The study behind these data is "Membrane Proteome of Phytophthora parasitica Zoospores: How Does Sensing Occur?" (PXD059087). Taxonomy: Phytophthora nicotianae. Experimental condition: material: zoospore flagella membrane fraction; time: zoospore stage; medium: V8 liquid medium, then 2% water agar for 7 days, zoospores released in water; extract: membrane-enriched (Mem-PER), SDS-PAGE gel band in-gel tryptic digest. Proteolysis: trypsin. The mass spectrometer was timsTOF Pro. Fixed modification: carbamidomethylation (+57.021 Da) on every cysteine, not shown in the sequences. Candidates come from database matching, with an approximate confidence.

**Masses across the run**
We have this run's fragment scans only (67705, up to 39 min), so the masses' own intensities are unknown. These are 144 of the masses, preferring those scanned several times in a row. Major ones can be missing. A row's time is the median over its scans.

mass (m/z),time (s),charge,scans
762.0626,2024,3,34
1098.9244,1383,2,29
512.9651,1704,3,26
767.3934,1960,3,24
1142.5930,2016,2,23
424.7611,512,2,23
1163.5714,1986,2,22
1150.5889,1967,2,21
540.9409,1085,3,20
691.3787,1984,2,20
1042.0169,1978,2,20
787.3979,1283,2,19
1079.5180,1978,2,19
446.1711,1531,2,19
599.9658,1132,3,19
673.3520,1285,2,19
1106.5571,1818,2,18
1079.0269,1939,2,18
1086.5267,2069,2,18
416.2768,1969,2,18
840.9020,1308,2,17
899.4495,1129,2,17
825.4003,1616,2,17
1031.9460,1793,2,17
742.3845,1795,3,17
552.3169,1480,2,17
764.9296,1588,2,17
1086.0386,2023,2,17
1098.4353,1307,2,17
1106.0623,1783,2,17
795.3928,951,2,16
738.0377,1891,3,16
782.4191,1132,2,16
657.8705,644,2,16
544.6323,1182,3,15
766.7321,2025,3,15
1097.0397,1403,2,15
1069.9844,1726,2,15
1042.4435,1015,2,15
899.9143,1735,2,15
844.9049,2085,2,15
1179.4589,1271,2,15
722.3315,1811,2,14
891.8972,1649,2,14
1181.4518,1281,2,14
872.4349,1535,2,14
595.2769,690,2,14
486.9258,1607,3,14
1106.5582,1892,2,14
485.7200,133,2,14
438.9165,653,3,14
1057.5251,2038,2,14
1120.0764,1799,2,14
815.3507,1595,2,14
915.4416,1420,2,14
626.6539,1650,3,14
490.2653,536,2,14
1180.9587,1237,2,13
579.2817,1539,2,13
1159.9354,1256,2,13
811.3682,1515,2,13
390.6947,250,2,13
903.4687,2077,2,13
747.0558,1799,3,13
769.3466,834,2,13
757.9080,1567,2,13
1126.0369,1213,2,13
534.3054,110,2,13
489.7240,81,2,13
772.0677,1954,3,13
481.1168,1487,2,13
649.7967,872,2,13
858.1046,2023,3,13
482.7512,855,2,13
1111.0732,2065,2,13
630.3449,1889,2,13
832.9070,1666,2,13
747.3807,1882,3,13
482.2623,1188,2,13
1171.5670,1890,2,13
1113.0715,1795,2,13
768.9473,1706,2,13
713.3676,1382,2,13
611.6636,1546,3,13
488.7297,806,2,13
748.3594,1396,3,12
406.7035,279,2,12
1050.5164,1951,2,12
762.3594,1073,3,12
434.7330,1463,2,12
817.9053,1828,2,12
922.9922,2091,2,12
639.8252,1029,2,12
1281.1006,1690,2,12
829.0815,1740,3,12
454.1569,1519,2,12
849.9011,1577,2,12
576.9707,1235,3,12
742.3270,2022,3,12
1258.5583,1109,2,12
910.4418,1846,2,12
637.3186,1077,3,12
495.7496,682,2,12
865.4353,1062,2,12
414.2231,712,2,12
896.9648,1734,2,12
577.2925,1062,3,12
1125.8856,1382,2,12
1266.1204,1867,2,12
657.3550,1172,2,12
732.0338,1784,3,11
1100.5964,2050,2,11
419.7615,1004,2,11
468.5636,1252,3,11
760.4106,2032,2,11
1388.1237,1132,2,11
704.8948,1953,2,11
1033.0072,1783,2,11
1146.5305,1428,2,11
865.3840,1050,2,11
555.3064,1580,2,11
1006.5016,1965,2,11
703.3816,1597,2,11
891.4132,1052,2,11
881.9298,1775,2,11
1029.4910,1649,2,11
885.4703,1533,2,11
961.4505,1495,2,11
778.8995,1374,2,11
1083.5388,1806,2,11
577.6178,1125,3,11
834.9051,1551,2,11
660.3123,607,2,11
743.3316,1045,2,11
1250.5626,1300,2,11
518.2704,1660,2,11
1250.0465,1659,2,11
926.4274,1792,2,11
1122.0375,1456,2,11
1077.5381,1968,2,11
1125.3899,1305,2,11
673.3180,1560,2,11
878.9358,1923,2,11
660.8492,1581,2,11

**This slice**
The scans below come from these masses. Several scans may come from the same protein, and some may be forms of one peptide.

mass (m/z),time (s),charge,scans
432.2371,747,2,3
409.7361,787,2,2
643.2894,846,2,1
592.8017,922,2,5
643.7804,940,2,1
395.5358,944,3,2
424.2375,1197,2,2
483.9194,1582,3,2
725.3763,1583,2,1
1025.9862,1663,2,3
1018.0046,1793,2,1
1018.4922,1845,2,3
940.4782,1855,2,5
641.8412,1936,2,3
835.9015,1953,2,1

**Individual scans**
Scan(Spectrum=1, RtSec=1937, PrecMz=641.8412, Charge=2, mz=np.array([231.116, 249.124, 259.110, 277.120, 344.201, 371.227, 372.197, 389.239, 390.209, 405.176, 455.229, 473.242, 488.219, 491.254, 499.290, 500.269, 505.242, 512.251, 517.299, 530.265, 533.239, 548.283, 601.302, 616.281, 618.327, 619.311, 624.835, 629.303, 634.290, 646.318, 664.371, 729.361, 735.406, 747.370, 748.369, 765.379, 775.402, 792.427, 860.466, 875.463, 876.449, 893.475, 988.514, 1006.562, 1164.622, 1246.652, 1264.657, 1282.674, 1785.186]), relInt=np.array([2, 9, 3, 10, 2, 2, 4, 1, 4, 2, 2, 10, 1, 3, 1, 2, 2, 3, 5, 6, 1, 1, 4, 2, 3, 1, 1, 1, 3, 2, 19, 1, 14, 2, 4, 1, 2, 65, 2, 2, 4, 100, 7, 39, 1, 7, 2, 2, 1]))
Ion assignments: 389.239 = y(3) +ELK, 517.299 = y(4) +Q, 664.371 = y(5) +F, 735.406 = y(6) +A, 792.427 = y(7) +G, 893.475 = y(8) +T, 1006.562 = y(9) +I, 277.120 = b(2) +EF, 390.209 = b(3) +I, 491.254 = b(4) +T, 619.311 = b(6) +GA, 371.227 = y(3)-H2O, 499.290 = y(4)-H2O, 500.269 = y(4)-NH3, 775.402 = y(7)-NH3, 875.463 = y(8)-H2O, 876.449 = y(8)-NH3, 259.110 = b(2)-H2O, 372.197 = b(3)-H2O, 473.242 = b(4)-H2O, 530.265 = b(5)-H2O, 601.302 = b(6)-H2O, 748.369 = b(7)-H2O, 249.124 = a(2), 1282.674 = precursor, 405.176 = internal FQE
Sequence: EFITGAFQELK, 0.99

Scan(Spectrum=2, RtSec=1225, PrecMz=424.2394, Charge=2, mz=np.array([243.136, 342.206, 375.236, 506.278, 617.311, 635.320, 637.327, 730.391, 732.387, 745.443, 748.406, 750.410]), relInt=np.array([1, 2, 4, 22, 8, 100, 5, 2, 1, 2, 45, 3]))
Ion assignments: 375.236 = y(3) +LSR, 506.278 = y(4) +M, 635.320 = y(5) +E, 748.406 = y(6) +L, 342.206 = b(3) +VLE, 617.311 = y(5)-H2O, 730.391 = y(6)-H2O, 243.136 = internal LE
Sequence: VLEMLSR, 0.99

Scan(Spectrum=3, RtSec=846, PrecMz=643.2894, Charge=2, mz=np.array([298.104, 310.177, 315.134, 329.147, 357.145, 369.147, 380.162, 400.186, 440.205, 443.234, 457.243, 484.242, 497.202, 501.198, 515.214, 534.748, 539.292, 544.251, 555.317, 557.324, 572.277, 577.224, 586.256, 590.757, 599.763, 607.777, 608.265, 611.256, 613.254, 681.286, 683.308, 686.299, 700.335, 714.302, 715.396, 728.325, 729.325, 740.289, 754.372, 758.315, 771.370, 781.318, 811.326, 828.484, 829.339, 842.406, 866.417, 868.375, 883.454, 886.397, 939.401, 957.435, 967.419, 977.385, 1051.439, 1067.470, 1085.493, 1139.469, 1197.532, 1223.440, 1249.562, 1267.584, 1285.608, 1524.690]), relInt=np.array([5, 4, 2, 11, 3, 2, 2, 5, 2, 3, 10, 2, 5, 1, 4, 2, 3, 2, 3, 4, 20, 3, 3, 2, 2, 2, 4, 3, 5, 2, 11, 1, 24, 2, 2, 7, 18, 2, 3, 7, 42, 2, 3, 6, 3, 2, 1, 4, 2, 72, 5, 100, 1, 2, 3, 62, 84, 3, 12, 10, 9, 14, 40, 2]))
Ion assignments: 310.177 = y(2) +YK, 457.243 = y(3) +F, 572.277 = y(4) +D, 700.335 = y(5) +Q, 771.370 = y(6) +A, 886.397 = y(7) +D, 957.435 = y(8) +A, 1085.493 = y(9) +Q, 607.777 = y(10)++ +E, 329.147 = b(3) +AEQ, 400.186 = b(4) +A, 515.214 = b(5) +D, 586.256 = b(6) +A, 714.302 = b(7) +Q, 829.339 = b(8) +D, 1139.469 = b(10) +FY, 683.308 = y(5)-NH3, 868.375 = y(7)-H2O, 1067.470 = y(9)-H2O, 497.202 = b(5)-H2O, 811.326 = b(8)-H2O, 315.134 = internal QAD
Sequence: AEQADAQDFYK, 0.99

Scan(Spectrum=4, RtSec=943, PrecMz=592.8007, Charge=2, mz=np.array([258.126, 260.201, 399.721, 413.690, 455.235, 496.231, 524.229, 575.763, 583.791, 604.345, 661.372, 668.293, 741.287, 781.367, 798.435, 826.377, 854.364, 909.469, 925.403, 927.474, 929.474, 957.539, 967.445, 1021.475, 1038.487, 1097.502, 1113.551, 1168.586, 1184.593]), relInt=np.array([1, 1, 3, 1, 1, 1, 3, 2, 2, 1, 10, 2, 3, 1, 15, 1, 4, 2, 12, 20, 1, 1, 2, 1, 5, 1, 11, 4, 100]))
Ion assignments: 260.201 = y(2) +LK, 604.345 = y(5) +CLA, 661.372 = y(6) +G, 798.435 = y(7) +H, 399.721 = y(7)++, 927.474 = y(8) +E, 1113.551 = y(9) +W, 258.126 = b(2) +AW, 524.229 = b(4) +EH, 741.287 = b(6) +GC, 854.364 = b(7) +L, 925.403 = b(8) +A, 1038.487 = b(9) +L, 909.469 = y(8)-H2O, 455.235 = y(8)-H2O++, 496.231 = a(4), 583.791 = precursor-H2O++, 1184.593 = precursor
Sequence: AWEHGCLALK, 0.99

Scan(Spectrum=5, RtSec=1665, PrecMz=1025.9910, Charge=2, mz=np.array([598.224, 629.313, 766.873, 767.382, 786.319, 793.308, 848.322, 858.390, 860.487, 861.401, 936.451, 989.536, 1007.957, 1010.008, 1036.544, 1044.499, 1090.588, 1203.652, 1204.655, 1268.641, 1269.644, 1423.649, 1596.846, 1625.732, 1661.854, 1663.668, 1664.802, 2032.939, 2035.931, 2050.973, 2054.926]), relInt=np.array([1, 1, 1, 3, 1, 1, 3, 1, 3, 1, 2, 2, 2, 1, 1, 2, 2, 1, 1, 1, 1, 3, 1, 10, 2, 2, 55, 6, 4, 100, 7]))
Ion assignments: 860.487 = y(8), 989.536 = y(9) +E, 1090.588 = y(10) +T, 1203.652 = y(11) +L, 848.322 = b(7), 2050.973 = precursor, 1204.655 = y(11) isotope
Sequence: YSSEAM[Oxidation]YLTENSGQTLIK, 0.60 / another sequence or form, 0.40

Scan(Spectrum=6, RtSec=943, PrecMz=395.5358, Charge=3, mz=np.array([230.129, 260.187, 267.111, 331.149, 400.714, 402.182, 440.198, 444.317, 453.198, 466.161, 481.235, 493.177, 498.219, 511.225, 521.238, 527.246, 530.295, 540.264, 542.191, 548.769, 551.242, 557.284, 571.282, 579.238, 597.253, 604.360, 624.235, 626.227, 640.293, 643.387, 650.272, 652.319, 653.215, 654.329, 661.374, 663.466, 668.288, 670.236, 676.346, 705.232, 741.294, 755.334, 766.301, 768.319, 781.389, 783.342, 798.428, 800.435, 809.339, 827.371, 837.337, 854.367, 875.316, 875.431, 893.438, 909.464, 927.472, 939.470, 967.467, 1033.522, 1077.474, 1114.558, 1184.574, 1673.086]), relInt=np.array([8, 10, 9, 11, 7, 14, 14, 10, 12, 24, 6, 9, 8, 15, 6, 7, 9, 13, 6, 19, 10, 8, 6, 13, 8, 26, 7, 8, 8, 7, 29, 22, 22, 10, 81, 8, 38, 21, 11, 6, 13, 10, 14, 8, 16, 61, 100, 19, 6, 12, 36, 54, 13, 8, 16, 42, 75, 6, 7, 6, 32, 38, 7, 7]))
The same neutral mass as scan 4, at another charge and at about the same time. Recurring here: that scan's b(6), b(7), y(5), y(6), y(7) and y(8).
Ion assignments: 444.317 = y(4), 604.360 = y(5) +C, 661.374 = y(6) +G, 798.428 = y(7) +H, 927.472 = y(8) +E, 557.284 = y(9)++ +W, 741.294 = b(6), 854.367 = b(7) +L, 781.389 = y(7)-NH3, 909.464 = y(8)-H2O, 548.769 = y(9)-NH3++, 230.129 = a(2), 402.182 = internal GCLA
Sequence: AWEHGCLALK, 0.99

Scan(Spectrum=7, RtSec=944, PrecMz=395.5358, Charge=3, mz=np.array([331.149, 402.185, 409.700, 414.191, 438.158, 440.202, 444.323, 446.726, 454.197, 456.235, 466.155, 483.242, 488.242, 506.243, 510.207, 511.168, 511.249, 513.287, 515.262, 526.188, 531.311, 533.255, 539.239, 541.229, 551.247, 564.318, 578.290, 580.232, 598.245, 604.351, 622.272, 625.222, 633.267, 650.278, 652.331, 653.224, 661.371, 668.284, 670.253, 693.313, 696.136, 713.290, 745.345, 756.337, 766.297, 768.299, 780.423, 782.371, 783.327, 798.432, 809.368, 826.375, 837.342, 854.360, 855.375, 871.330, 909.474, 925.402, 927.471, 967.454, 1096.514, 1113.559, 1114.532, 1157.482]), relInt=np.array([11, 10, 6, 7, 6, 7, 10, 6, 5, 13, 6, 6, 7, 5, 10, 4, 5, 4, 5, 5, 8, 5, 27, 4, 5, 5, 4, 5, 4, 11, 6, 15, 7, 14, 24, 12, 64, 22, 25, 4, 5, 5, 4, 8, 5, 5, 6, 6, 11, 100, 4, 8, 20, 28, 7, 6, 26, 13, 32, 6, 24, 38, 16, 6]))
The same precursor as scan 6 and at about the same time. The peaks in common include scan 6's b(7), y(4), y(5), y(6), y(7) and y(8).
Ion assignments: 444.323 = y(4), 604.351 = y(5) +C, 661.371 = y(6) +G, 798.432 = y(7) +H, 927.471 = y(8) +E, 1113.559 = y(9) +W, 854.360 = b(7), 925.402 = b(8) +A, 909.474 = y(8)-H2O, 1096.514 = y(9)-NH3, 454.197 = b(8)-H2O++, 826.375 = a(7), 402.185 = internal GCLA
Sequence: AWEHGCLALK, 0.99

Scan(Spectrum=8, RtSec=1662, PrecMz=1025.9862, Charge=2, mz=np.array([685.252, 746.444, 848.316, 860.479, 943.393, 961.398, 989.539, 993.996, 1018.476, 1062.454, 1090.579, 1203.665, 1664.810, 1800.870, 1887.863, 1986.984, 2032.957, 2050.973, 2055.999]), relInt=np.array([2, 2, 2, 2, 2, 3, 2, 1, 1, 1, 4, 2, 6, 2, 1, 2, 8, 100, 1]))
Ion assignments: 746.444 = y(7), 860.479 = y(8) +N, 989.539 = y(9) +E, 1090.579 = y(10) +T, 1203.665 = y(11) +L, 1800.870 = y(16), 685.252 = b(6), 848.316 = b(7) +Y, 961.398 = b(8) +L, 1062.454 = b(9) +T, 943.393 = b(8)-H2O, 993.996 = precursor-CH4SO++, 2050.973 = precursor
Sequence: YSSEAM[Oxidation]YLTENSGQTLIK, 0.90

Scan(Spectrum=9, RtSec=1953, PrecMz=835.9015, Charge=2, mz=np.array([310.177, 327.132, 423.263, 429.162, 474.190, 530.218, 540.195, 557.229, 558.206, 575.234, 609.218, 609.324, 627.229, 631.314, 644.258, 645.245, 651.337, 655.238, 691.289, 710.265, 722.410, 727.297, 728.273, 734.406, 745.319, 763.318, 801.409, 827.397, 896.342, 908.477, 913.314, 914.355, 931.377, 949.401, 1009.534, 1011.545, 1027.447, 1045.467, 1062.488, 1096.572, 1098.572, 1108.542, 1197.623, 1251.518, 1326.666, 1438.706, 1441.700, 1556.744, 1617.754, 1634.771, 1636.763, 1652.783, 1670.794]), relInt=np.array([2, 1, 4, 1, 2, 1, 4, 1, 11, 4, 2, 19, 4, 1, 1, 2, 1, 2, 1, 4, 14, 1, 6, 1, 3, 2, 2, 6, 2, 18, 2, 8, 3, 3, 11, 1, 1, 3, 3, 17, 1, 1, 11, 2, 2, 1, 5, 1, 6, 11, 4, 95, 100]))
Ion assignments: 310.177 = y(2) +YK, 423.263 = y(3) +L, 609.324 = y(5) +GE, 722.410 = y(6) +I, 908.477 = y(7) +W, 1009.534 = y(8) +T, 1096.572 = y(9) +S, 1197.623 = y(10) +T, 1326.666 = y(11) +E, 1441.700 = y(12) +D, 474.190 = b(4), 575.234 = b(5) +T, 763.318 = b(7) +ST, 949.401 = b(8) +W, 1062.488 = b(9) +I, 327.132 = b(3)-H2O, 557.229 = b(5)-H2O, 558.206 = b(5)-NH3, 644.258 = b(6)-H2O, 645.245 = b(6)-NH3, 745.319 = b(7)-H2O, 931.377 = b(8)-H2O, 1045.467 = b(9)-NH3, 827.397 = precursor-NH3++, 1670.794 = precursor
Sequence: QTDETSTWIGELYK, 0.99

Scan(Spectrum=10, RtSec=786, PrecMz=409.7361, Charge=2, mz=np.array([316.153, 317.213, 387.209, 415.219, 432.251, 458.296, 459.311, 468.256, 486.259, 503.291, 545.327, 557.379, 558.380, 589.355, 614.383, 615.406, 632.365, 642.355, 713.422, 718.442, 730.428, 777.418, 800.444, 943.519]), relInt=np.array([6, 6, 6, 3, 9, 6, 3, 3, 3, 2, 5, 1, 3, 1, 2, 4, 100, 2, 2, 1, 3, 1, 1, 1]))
Ion assignments: 317.213 = y(3) +VAK, 432.251 = y(4) +D, 545.327 = y(5) +I, 632.365 = y(6) +S, 415.219 = y(4)-NH3, 713.422 = y(7)-H2O, 316.153 = internal SID
Sequence: SVSIDVAK, 0.95

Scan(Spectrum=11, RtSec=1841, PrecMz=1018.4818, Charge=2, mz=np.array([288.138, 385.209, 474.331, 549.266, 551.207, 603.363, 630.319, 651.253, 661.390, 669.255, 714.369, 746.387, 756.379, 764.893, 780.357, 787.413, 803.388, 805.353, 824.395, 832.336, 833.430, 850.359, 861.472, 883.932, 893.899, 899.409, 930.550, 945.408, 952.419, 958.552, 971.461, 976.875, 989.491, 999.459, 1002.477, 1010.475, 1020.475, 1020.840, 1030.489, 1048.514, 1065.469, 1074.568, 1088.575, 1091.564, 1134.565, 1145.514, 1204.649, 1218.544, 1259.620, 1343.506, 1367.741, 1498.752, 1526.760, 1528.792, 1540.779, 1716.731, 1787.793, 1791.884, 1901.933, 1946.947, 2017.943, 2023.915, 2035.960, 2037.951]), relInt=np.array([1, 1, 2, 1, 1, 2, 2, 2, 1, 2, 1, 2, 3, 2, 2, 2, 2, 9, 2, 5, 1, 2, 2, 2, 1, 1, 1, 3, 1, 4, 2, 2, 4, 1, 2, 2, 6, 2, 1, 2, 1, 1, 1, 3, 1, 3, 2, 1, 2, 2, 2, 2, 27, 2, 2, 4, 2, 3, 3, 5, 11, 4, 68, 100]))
Ion assignments: 474.331 = y(4), 861.472 = y(8), 1091.564 = y(10) +TE, 1204.649 = y(11) +L, 1498.752 = y(13) +MY, 669.255 = b(6), 945.408 = b(8) +YL, 651.253 = b(6)-H2O, 2035.960 = precursor
Sequence: YSSEAMYLTENSGQ[Deamidated]TLIK, 0.60 / YSSEAMYLTEN[Deamidated]SGQTLIK, 0.25 / another sequence or form, 0.15

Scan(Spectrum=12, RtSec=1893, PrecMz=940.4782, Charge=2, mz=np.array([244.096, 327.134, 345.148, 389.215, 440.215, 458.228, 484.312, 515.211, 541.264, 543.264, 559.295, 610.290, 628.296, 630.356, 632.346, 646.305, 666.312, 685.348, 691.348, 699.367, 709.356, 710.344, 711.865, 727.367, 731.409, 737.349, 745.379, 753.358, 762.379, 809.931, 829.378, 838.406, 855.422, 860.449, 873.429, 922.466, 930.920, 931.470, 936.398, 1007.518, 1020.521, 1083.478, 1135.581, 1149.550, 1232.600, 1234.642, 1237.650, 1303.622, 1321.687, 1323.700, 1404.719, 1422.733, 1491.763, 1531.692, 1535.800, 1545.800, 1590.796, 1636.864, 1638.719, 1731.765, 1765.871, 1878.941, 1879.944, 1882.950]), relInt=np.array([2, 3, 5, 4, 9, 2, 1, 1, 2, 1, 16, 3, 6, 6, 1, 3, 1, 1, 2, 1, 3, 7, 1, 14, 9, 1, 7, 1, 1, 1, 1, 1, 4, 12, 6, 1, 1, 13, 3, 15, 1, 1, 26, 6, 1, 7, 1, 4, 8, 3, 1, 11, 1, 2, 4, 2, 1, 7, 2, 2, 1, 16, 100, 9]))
Ion assignments: 389.215 = y(3) +VDR, 630.356 = y(6) +AGL, 731.409 = y(7) +T, 860.449 = y(8) +E, 1007.518 = y(9) +F, 1135.581 = y(10) +Q, 1234.642 = y(11) +V, 1321.687 = y(12) +S, 1422.733 = y(13) +T, 711.865 = y(13)++, 1535.800 = y(14) +I, 1636.864 = y(15) +T, 1765.871 = y(16) +E, 244.096 = b(2) +NE, 458.228 = b(4) +TI, 646.305 = b(6) +TS, 745.379 = b(7) +V, 873.429 = b(8) +Q, 1149.550 = b(10) +FE, 1590.796 = b(15), 559.295 = y(10)-H2O++, 1404.719 = y(13)-H2O, 809.931 = y(15)-H2O++, 327.134 = b(3)-H2O, 440.215 = b(4)-H2O, 541.264 = b(5)-H2O, 628.296 = b(6)-H2O, 727.367 = b(7)-H2O, 855.422 = b(8)-H2O, 1232.600 = b(11)-H2O, 1303.622 = b(12)-H2O, 931.470 = precursor-H2O++, 1879.944 = precursor
Sequence: NETITSVQFETAGLVDR, 0.99

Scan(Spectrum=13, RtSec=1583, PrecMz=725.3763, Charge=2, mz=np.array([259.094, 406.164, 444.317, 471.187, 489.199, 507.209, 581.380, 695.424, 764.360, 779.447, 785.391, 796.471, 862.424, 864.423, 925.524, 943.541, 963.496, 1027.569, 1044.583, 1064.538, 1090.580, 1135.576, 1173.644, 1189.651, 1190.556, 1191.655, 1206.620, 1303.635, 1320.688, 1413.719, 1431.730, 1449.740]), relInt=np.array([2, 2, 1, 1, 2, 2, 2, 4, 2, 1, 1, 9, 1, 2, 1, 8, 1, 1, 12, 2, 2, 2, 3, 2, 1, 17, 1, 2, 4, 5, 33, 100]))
Ion assignments: 444.317 = y(4), 581.380 = y(5) +H, 695.424 = y(6) +N, 796.471 = y(7) +T, 943.541 = y(8) +F, 1044.583 = y(9) +T, 1191.655 = y(10) +F, 1320.688 = y(11) +E, 259.094 = b(2) +EE, 406.164 = b(3) +F, 507.209 = b(4) +T, 1190.556 = b(10), 1303.635 = b(11) +L, 779.447 = y(7)-NH3, 925.524 = y(8)-H2O, 1027.569 = y(9)-NH3, 1173.644 = y(10)-H2O, 489.199 = b(4)-H2O, 1449.740 = precursor
Sequence: EEFTFTNHALLK, 0.99

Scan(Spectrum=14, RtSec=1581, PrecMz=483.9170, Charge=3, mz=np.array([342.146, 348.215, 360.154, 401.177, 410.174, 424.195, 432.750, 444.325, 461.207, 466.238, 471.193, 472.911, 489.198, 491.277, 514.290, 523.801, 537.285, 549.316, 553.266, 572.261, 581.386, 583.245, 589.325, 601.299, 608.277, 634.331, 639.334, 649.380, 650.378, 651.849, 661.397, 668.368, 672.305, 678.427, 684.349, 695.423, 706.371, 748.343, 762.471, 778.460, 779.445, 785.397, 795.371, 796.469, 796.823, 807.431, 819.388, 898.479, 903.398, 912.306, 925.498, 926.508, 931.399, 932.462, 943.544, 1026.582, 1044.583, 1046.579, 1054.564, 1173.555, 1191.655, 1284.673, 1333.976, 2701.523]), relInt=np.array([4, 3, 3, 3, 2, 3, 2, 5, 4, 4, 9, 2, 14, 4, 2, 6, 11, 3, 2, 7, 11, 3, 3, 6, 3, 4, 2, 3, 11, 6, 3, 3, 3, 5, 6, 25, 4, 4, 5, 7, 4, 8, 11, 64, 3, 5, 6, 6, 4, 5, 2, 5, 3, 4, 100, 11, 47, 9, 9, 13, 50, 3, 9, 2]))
Same neutral mass as scan 13, at another charge and at about the same time. Recurring here: that scan's y(4), y(5), y(6), y(7), y(8), y(9) and y(10).
Ion assignments: 444.325 = y(4), 581.386 = y(5) +H, 695.423 = y(6) +N, 348.215 = y(6)++, 796.469 = y(7) +T, 943.544 = y(8) +F, 1044.583 = y(9) +T, 1191.655 = y(10) +F, 778.460 = y(7)-H2O, 779.445 = y(7)-NH3, 926.508 = y(8)-NH3, 1026.582 = y(9)-H2O, 514.290 = y(9)-NH3++, 651.849 = y(11)-H2O++, 489.198 = b(4)-H2O, 424.195 = internal TNHA
Sequence: EEFTFTNHALLK, 0.99

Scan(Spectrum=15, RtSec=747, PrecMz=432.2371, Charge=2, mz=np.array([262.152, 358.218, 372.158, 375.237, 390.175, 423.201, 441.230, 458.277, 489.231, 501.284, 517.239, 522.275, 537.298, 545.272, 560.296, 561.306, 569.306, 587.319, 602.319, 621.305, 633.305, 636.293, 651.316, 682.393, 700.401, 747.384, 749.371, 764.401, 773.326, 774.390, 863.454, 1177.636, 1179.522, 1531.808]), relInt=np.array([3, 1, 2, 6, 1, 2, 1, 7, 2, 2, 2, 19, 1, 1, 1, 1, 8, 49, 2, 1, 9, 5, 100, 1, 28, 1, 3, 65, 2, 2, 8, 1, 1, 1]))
Relative to scan 2, the neutral mass is about 16.00 Da heavier. Recurring here: scan 2's y(3). Moved by the same mass: scan 2's y(4) to 522.275, y(5) to 651.316, y(6) to 764.401.
Ion assignments: 262.152 = y(2) +SR, 375.237 = y(3) +L, 522.275 = y(4) +M[Oxidation], 651.316 = y(5) +E, 764.401 = y(6) +L, 602.319 = b(5), 458.277 = y(4)-CH4SO, 587.319 = y(5)-CH4SO, 633.305 = y(5)-H2O, 700.401 = y(6)-CH4SO
Sequence: VLEM[Oxidation]LSR, 0.99

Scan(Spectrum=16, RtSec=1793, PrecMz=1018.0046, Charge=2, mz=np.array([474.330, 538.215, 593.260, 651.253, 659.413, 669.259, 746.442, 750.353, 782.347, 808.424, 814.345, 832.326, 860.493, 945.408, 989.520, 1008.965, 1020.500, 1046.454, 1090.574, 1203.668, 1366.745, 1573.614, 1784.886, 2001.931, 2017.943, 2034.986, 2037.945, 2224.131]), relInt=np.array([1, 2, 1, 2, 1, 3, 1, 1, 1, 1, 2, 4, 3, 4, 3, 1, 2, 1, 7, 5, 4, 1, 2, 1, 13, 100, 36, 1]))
Against scan 8, this peptide measures about 15.96 Da lighter. The peaks in common include scan 8's y(7), y(8), y(9), y(10) and y(11). Moved by the same mass: that scan's y(16) to 1784.886.
Ion assignments: 474.330 = y(4), 659.413 = y(6) +GQ, 746.442 = y(7) +S, 860.493 = y(8) +N, 989.520 = y(9) +E, 1090.574 = y(10) +T, 1203.668 = y(11) +L, 1366.745 = y(12) +Y, 1784.886 = y(16), 538.215 = b(5), 669.259 = b(6) +M, 832.326 = b(7) +Y, 945.408 = b(8) +L, 1046.454 = b(9) +T, 651.253 = b(6)-H2O, 2034.986 = precursor
Sequence: YSSEAMYLTENSGQTLIK, 0.90

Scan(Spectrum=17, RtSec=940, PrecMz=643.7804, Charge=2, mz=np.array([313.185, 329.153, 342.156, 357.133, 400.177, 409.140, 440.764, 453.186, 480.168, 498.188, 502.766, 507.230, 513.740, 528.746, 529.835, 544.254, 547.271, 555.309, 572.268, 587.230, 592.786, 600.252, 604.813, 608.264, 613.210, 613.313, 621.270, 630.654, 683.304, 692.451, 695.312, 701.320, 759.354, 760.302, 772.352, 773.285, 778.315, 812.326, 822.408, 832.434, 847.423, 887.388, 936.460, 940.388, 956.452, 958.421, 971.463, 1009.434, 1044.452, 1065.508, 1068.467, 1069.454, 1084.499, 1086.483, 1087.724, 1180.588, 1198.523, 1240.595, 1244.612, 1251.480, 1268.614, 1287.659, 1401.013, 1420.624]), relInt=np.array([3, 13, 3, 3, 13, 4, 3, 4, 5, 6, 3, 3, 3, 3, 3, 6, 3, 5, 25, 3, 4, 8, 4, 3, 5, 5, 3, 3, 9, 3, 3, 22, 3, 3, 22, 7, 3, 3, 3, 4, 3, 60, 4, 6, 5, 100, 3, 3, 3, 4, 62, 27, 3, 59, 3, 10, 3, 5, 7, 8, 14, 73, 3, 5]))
Relative to scan 3, the neutral mass is about 0.98 Da heavier. The peaks in common include scan 3's b(4) and y(4). Moved by the same mass: scan 3's y(5) to 701.320, y(6) to 772.352, y(7) to 887.388, y(8) to 958.421, y(9) to 1086.483.
Ion assignments: 572.268 = y(4), 701.320 = y(5) +Q[Deamidated], 772.352 = y(6) +A, 887.388 = y(7) +D, 958.421 = y(8) +A, 1086.483 = y(9) +Q, 608.264 = y(10)++ +E, 400.177 = b(4), 683.304 = y(5)-H2O, 342.156 = y(5)-H2O++, 940.388 = y(8)-H2O, 1068.467 = y(9)-H2O, 1069.454 = y(9)-NH3, 498.188 = b(5)-NH3
Sequence: AEQADAQ[Deamidated]DFYK, 0.99

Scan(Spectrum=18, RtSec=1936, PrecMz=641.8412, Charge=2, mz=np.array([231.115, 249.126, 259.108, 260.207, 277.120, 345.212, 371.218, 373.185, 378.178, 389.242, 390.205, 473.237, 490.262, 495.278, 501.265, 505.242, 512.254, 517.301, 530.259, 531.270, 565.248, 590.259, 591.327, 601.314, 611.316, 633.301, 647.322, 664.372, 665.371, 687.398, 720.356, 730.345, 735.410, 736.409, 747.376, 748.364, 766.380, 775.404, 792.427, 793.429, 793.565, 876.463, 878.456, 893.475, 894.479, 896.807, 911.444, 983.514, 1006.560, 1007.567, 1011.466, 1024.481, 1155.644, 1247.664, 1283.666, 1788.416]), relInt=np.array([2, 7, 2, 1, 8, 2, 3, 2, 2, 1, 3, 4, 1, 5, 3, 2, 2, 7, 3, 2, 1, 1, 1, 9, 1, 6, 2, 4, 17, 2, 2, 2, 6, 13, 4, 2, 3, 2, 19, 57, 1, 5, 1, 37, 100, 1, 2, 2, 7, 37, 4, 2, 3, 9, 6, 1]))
The same precursor as scan 1 and at about the same time. Shared peaks include scan 1's b(3), y(3), y(4), y(5), y(6), y(7), y(8) and y(9).
Ion assignments: 389.242 = y(3) +ELK, 517.301 = y(4) +Q, 664.372 = y(5) +F, 735.410 = y(6) +A, 792.427 = y(7) +G, 893.475 = y(8) +T, 1006.560 = y(9) +I, 277.120 = b(2) +EF, 390.205 = b(3) +I, 766.380 = b(7), 775.404 = y(7)-NH3, 876.463 = y(8)-NH3, 495.278 = y(9)-NH3++, 259.108 = b(2)-H2O, 473.237 = b(4)-H2O, 530.259 = b(5)-H2O, 748.364 = b(7)-H2O, 249.126 = a(2)
Sequence: EFITGAFQELK, 0.99

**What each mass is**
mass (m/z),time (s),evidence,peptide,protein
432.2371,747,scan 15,VLEM[Oxidation]LSR,Uridine kinase (W2JTM8)
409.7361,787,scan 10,SVSIDVAK,Uridine kinase (W2JTM8)
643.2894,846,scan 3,AEQADAQDFYK,Uridine kinase (W2JTM8)
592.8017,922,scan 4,AWEHGCLALK,Uridine kinase (W2JTM8)
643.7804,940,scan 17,AEQADAQ[Deamidated]DFYK,Uridine kinase (W2JTM8)
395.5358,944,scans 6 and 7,AWEHGCLALK,Uridine kinase (W2JTM8)
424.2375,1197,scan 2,VLEMLSR,Uridine kinase (W2JTM8)
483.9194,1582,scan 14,EEFTFTNHALLK,Uridine kinase (W2JTM8)
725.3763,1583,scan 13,EEFTFTNHALLK,Uridine kinase (W2JTM8)
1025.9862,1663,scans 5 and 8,YSSEAM[Oxidation]YLTENSGQTLIK,Uridine kinase (W2JTM8)
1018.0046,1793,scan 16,YSSEAMYLTENSGQTLIK,Uridine kinase (W2JTM8)
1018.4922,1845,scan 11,YSSEAMYLTENSGQ[Deamidated]TLIK (site uncertain),Uridine kinase (W2JTM8)
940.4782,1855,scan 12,NETITSVQFETAGLVDR,Uridine kinase (W2JTM8)
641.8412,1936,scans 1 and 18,EFITGAFQELK,Uridine kinase (W2JTM8)
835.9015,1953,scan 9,QTDETSTWIGELYK,Uridine kinase (W2JTM8)

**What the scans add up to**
- Scans 1, 2, 3, 4, 6, 7, 8, 9, 10, 11, 12, 13, 14, 15, 16, 17 and 18: 9 peptides of Uridine kinase (AM587_10009335, W2JTM8). These scans cover residues 46-57, 77-93, 105-130, 138-179 and 188-198 of its 210 residues. Scan 5 may belong here too.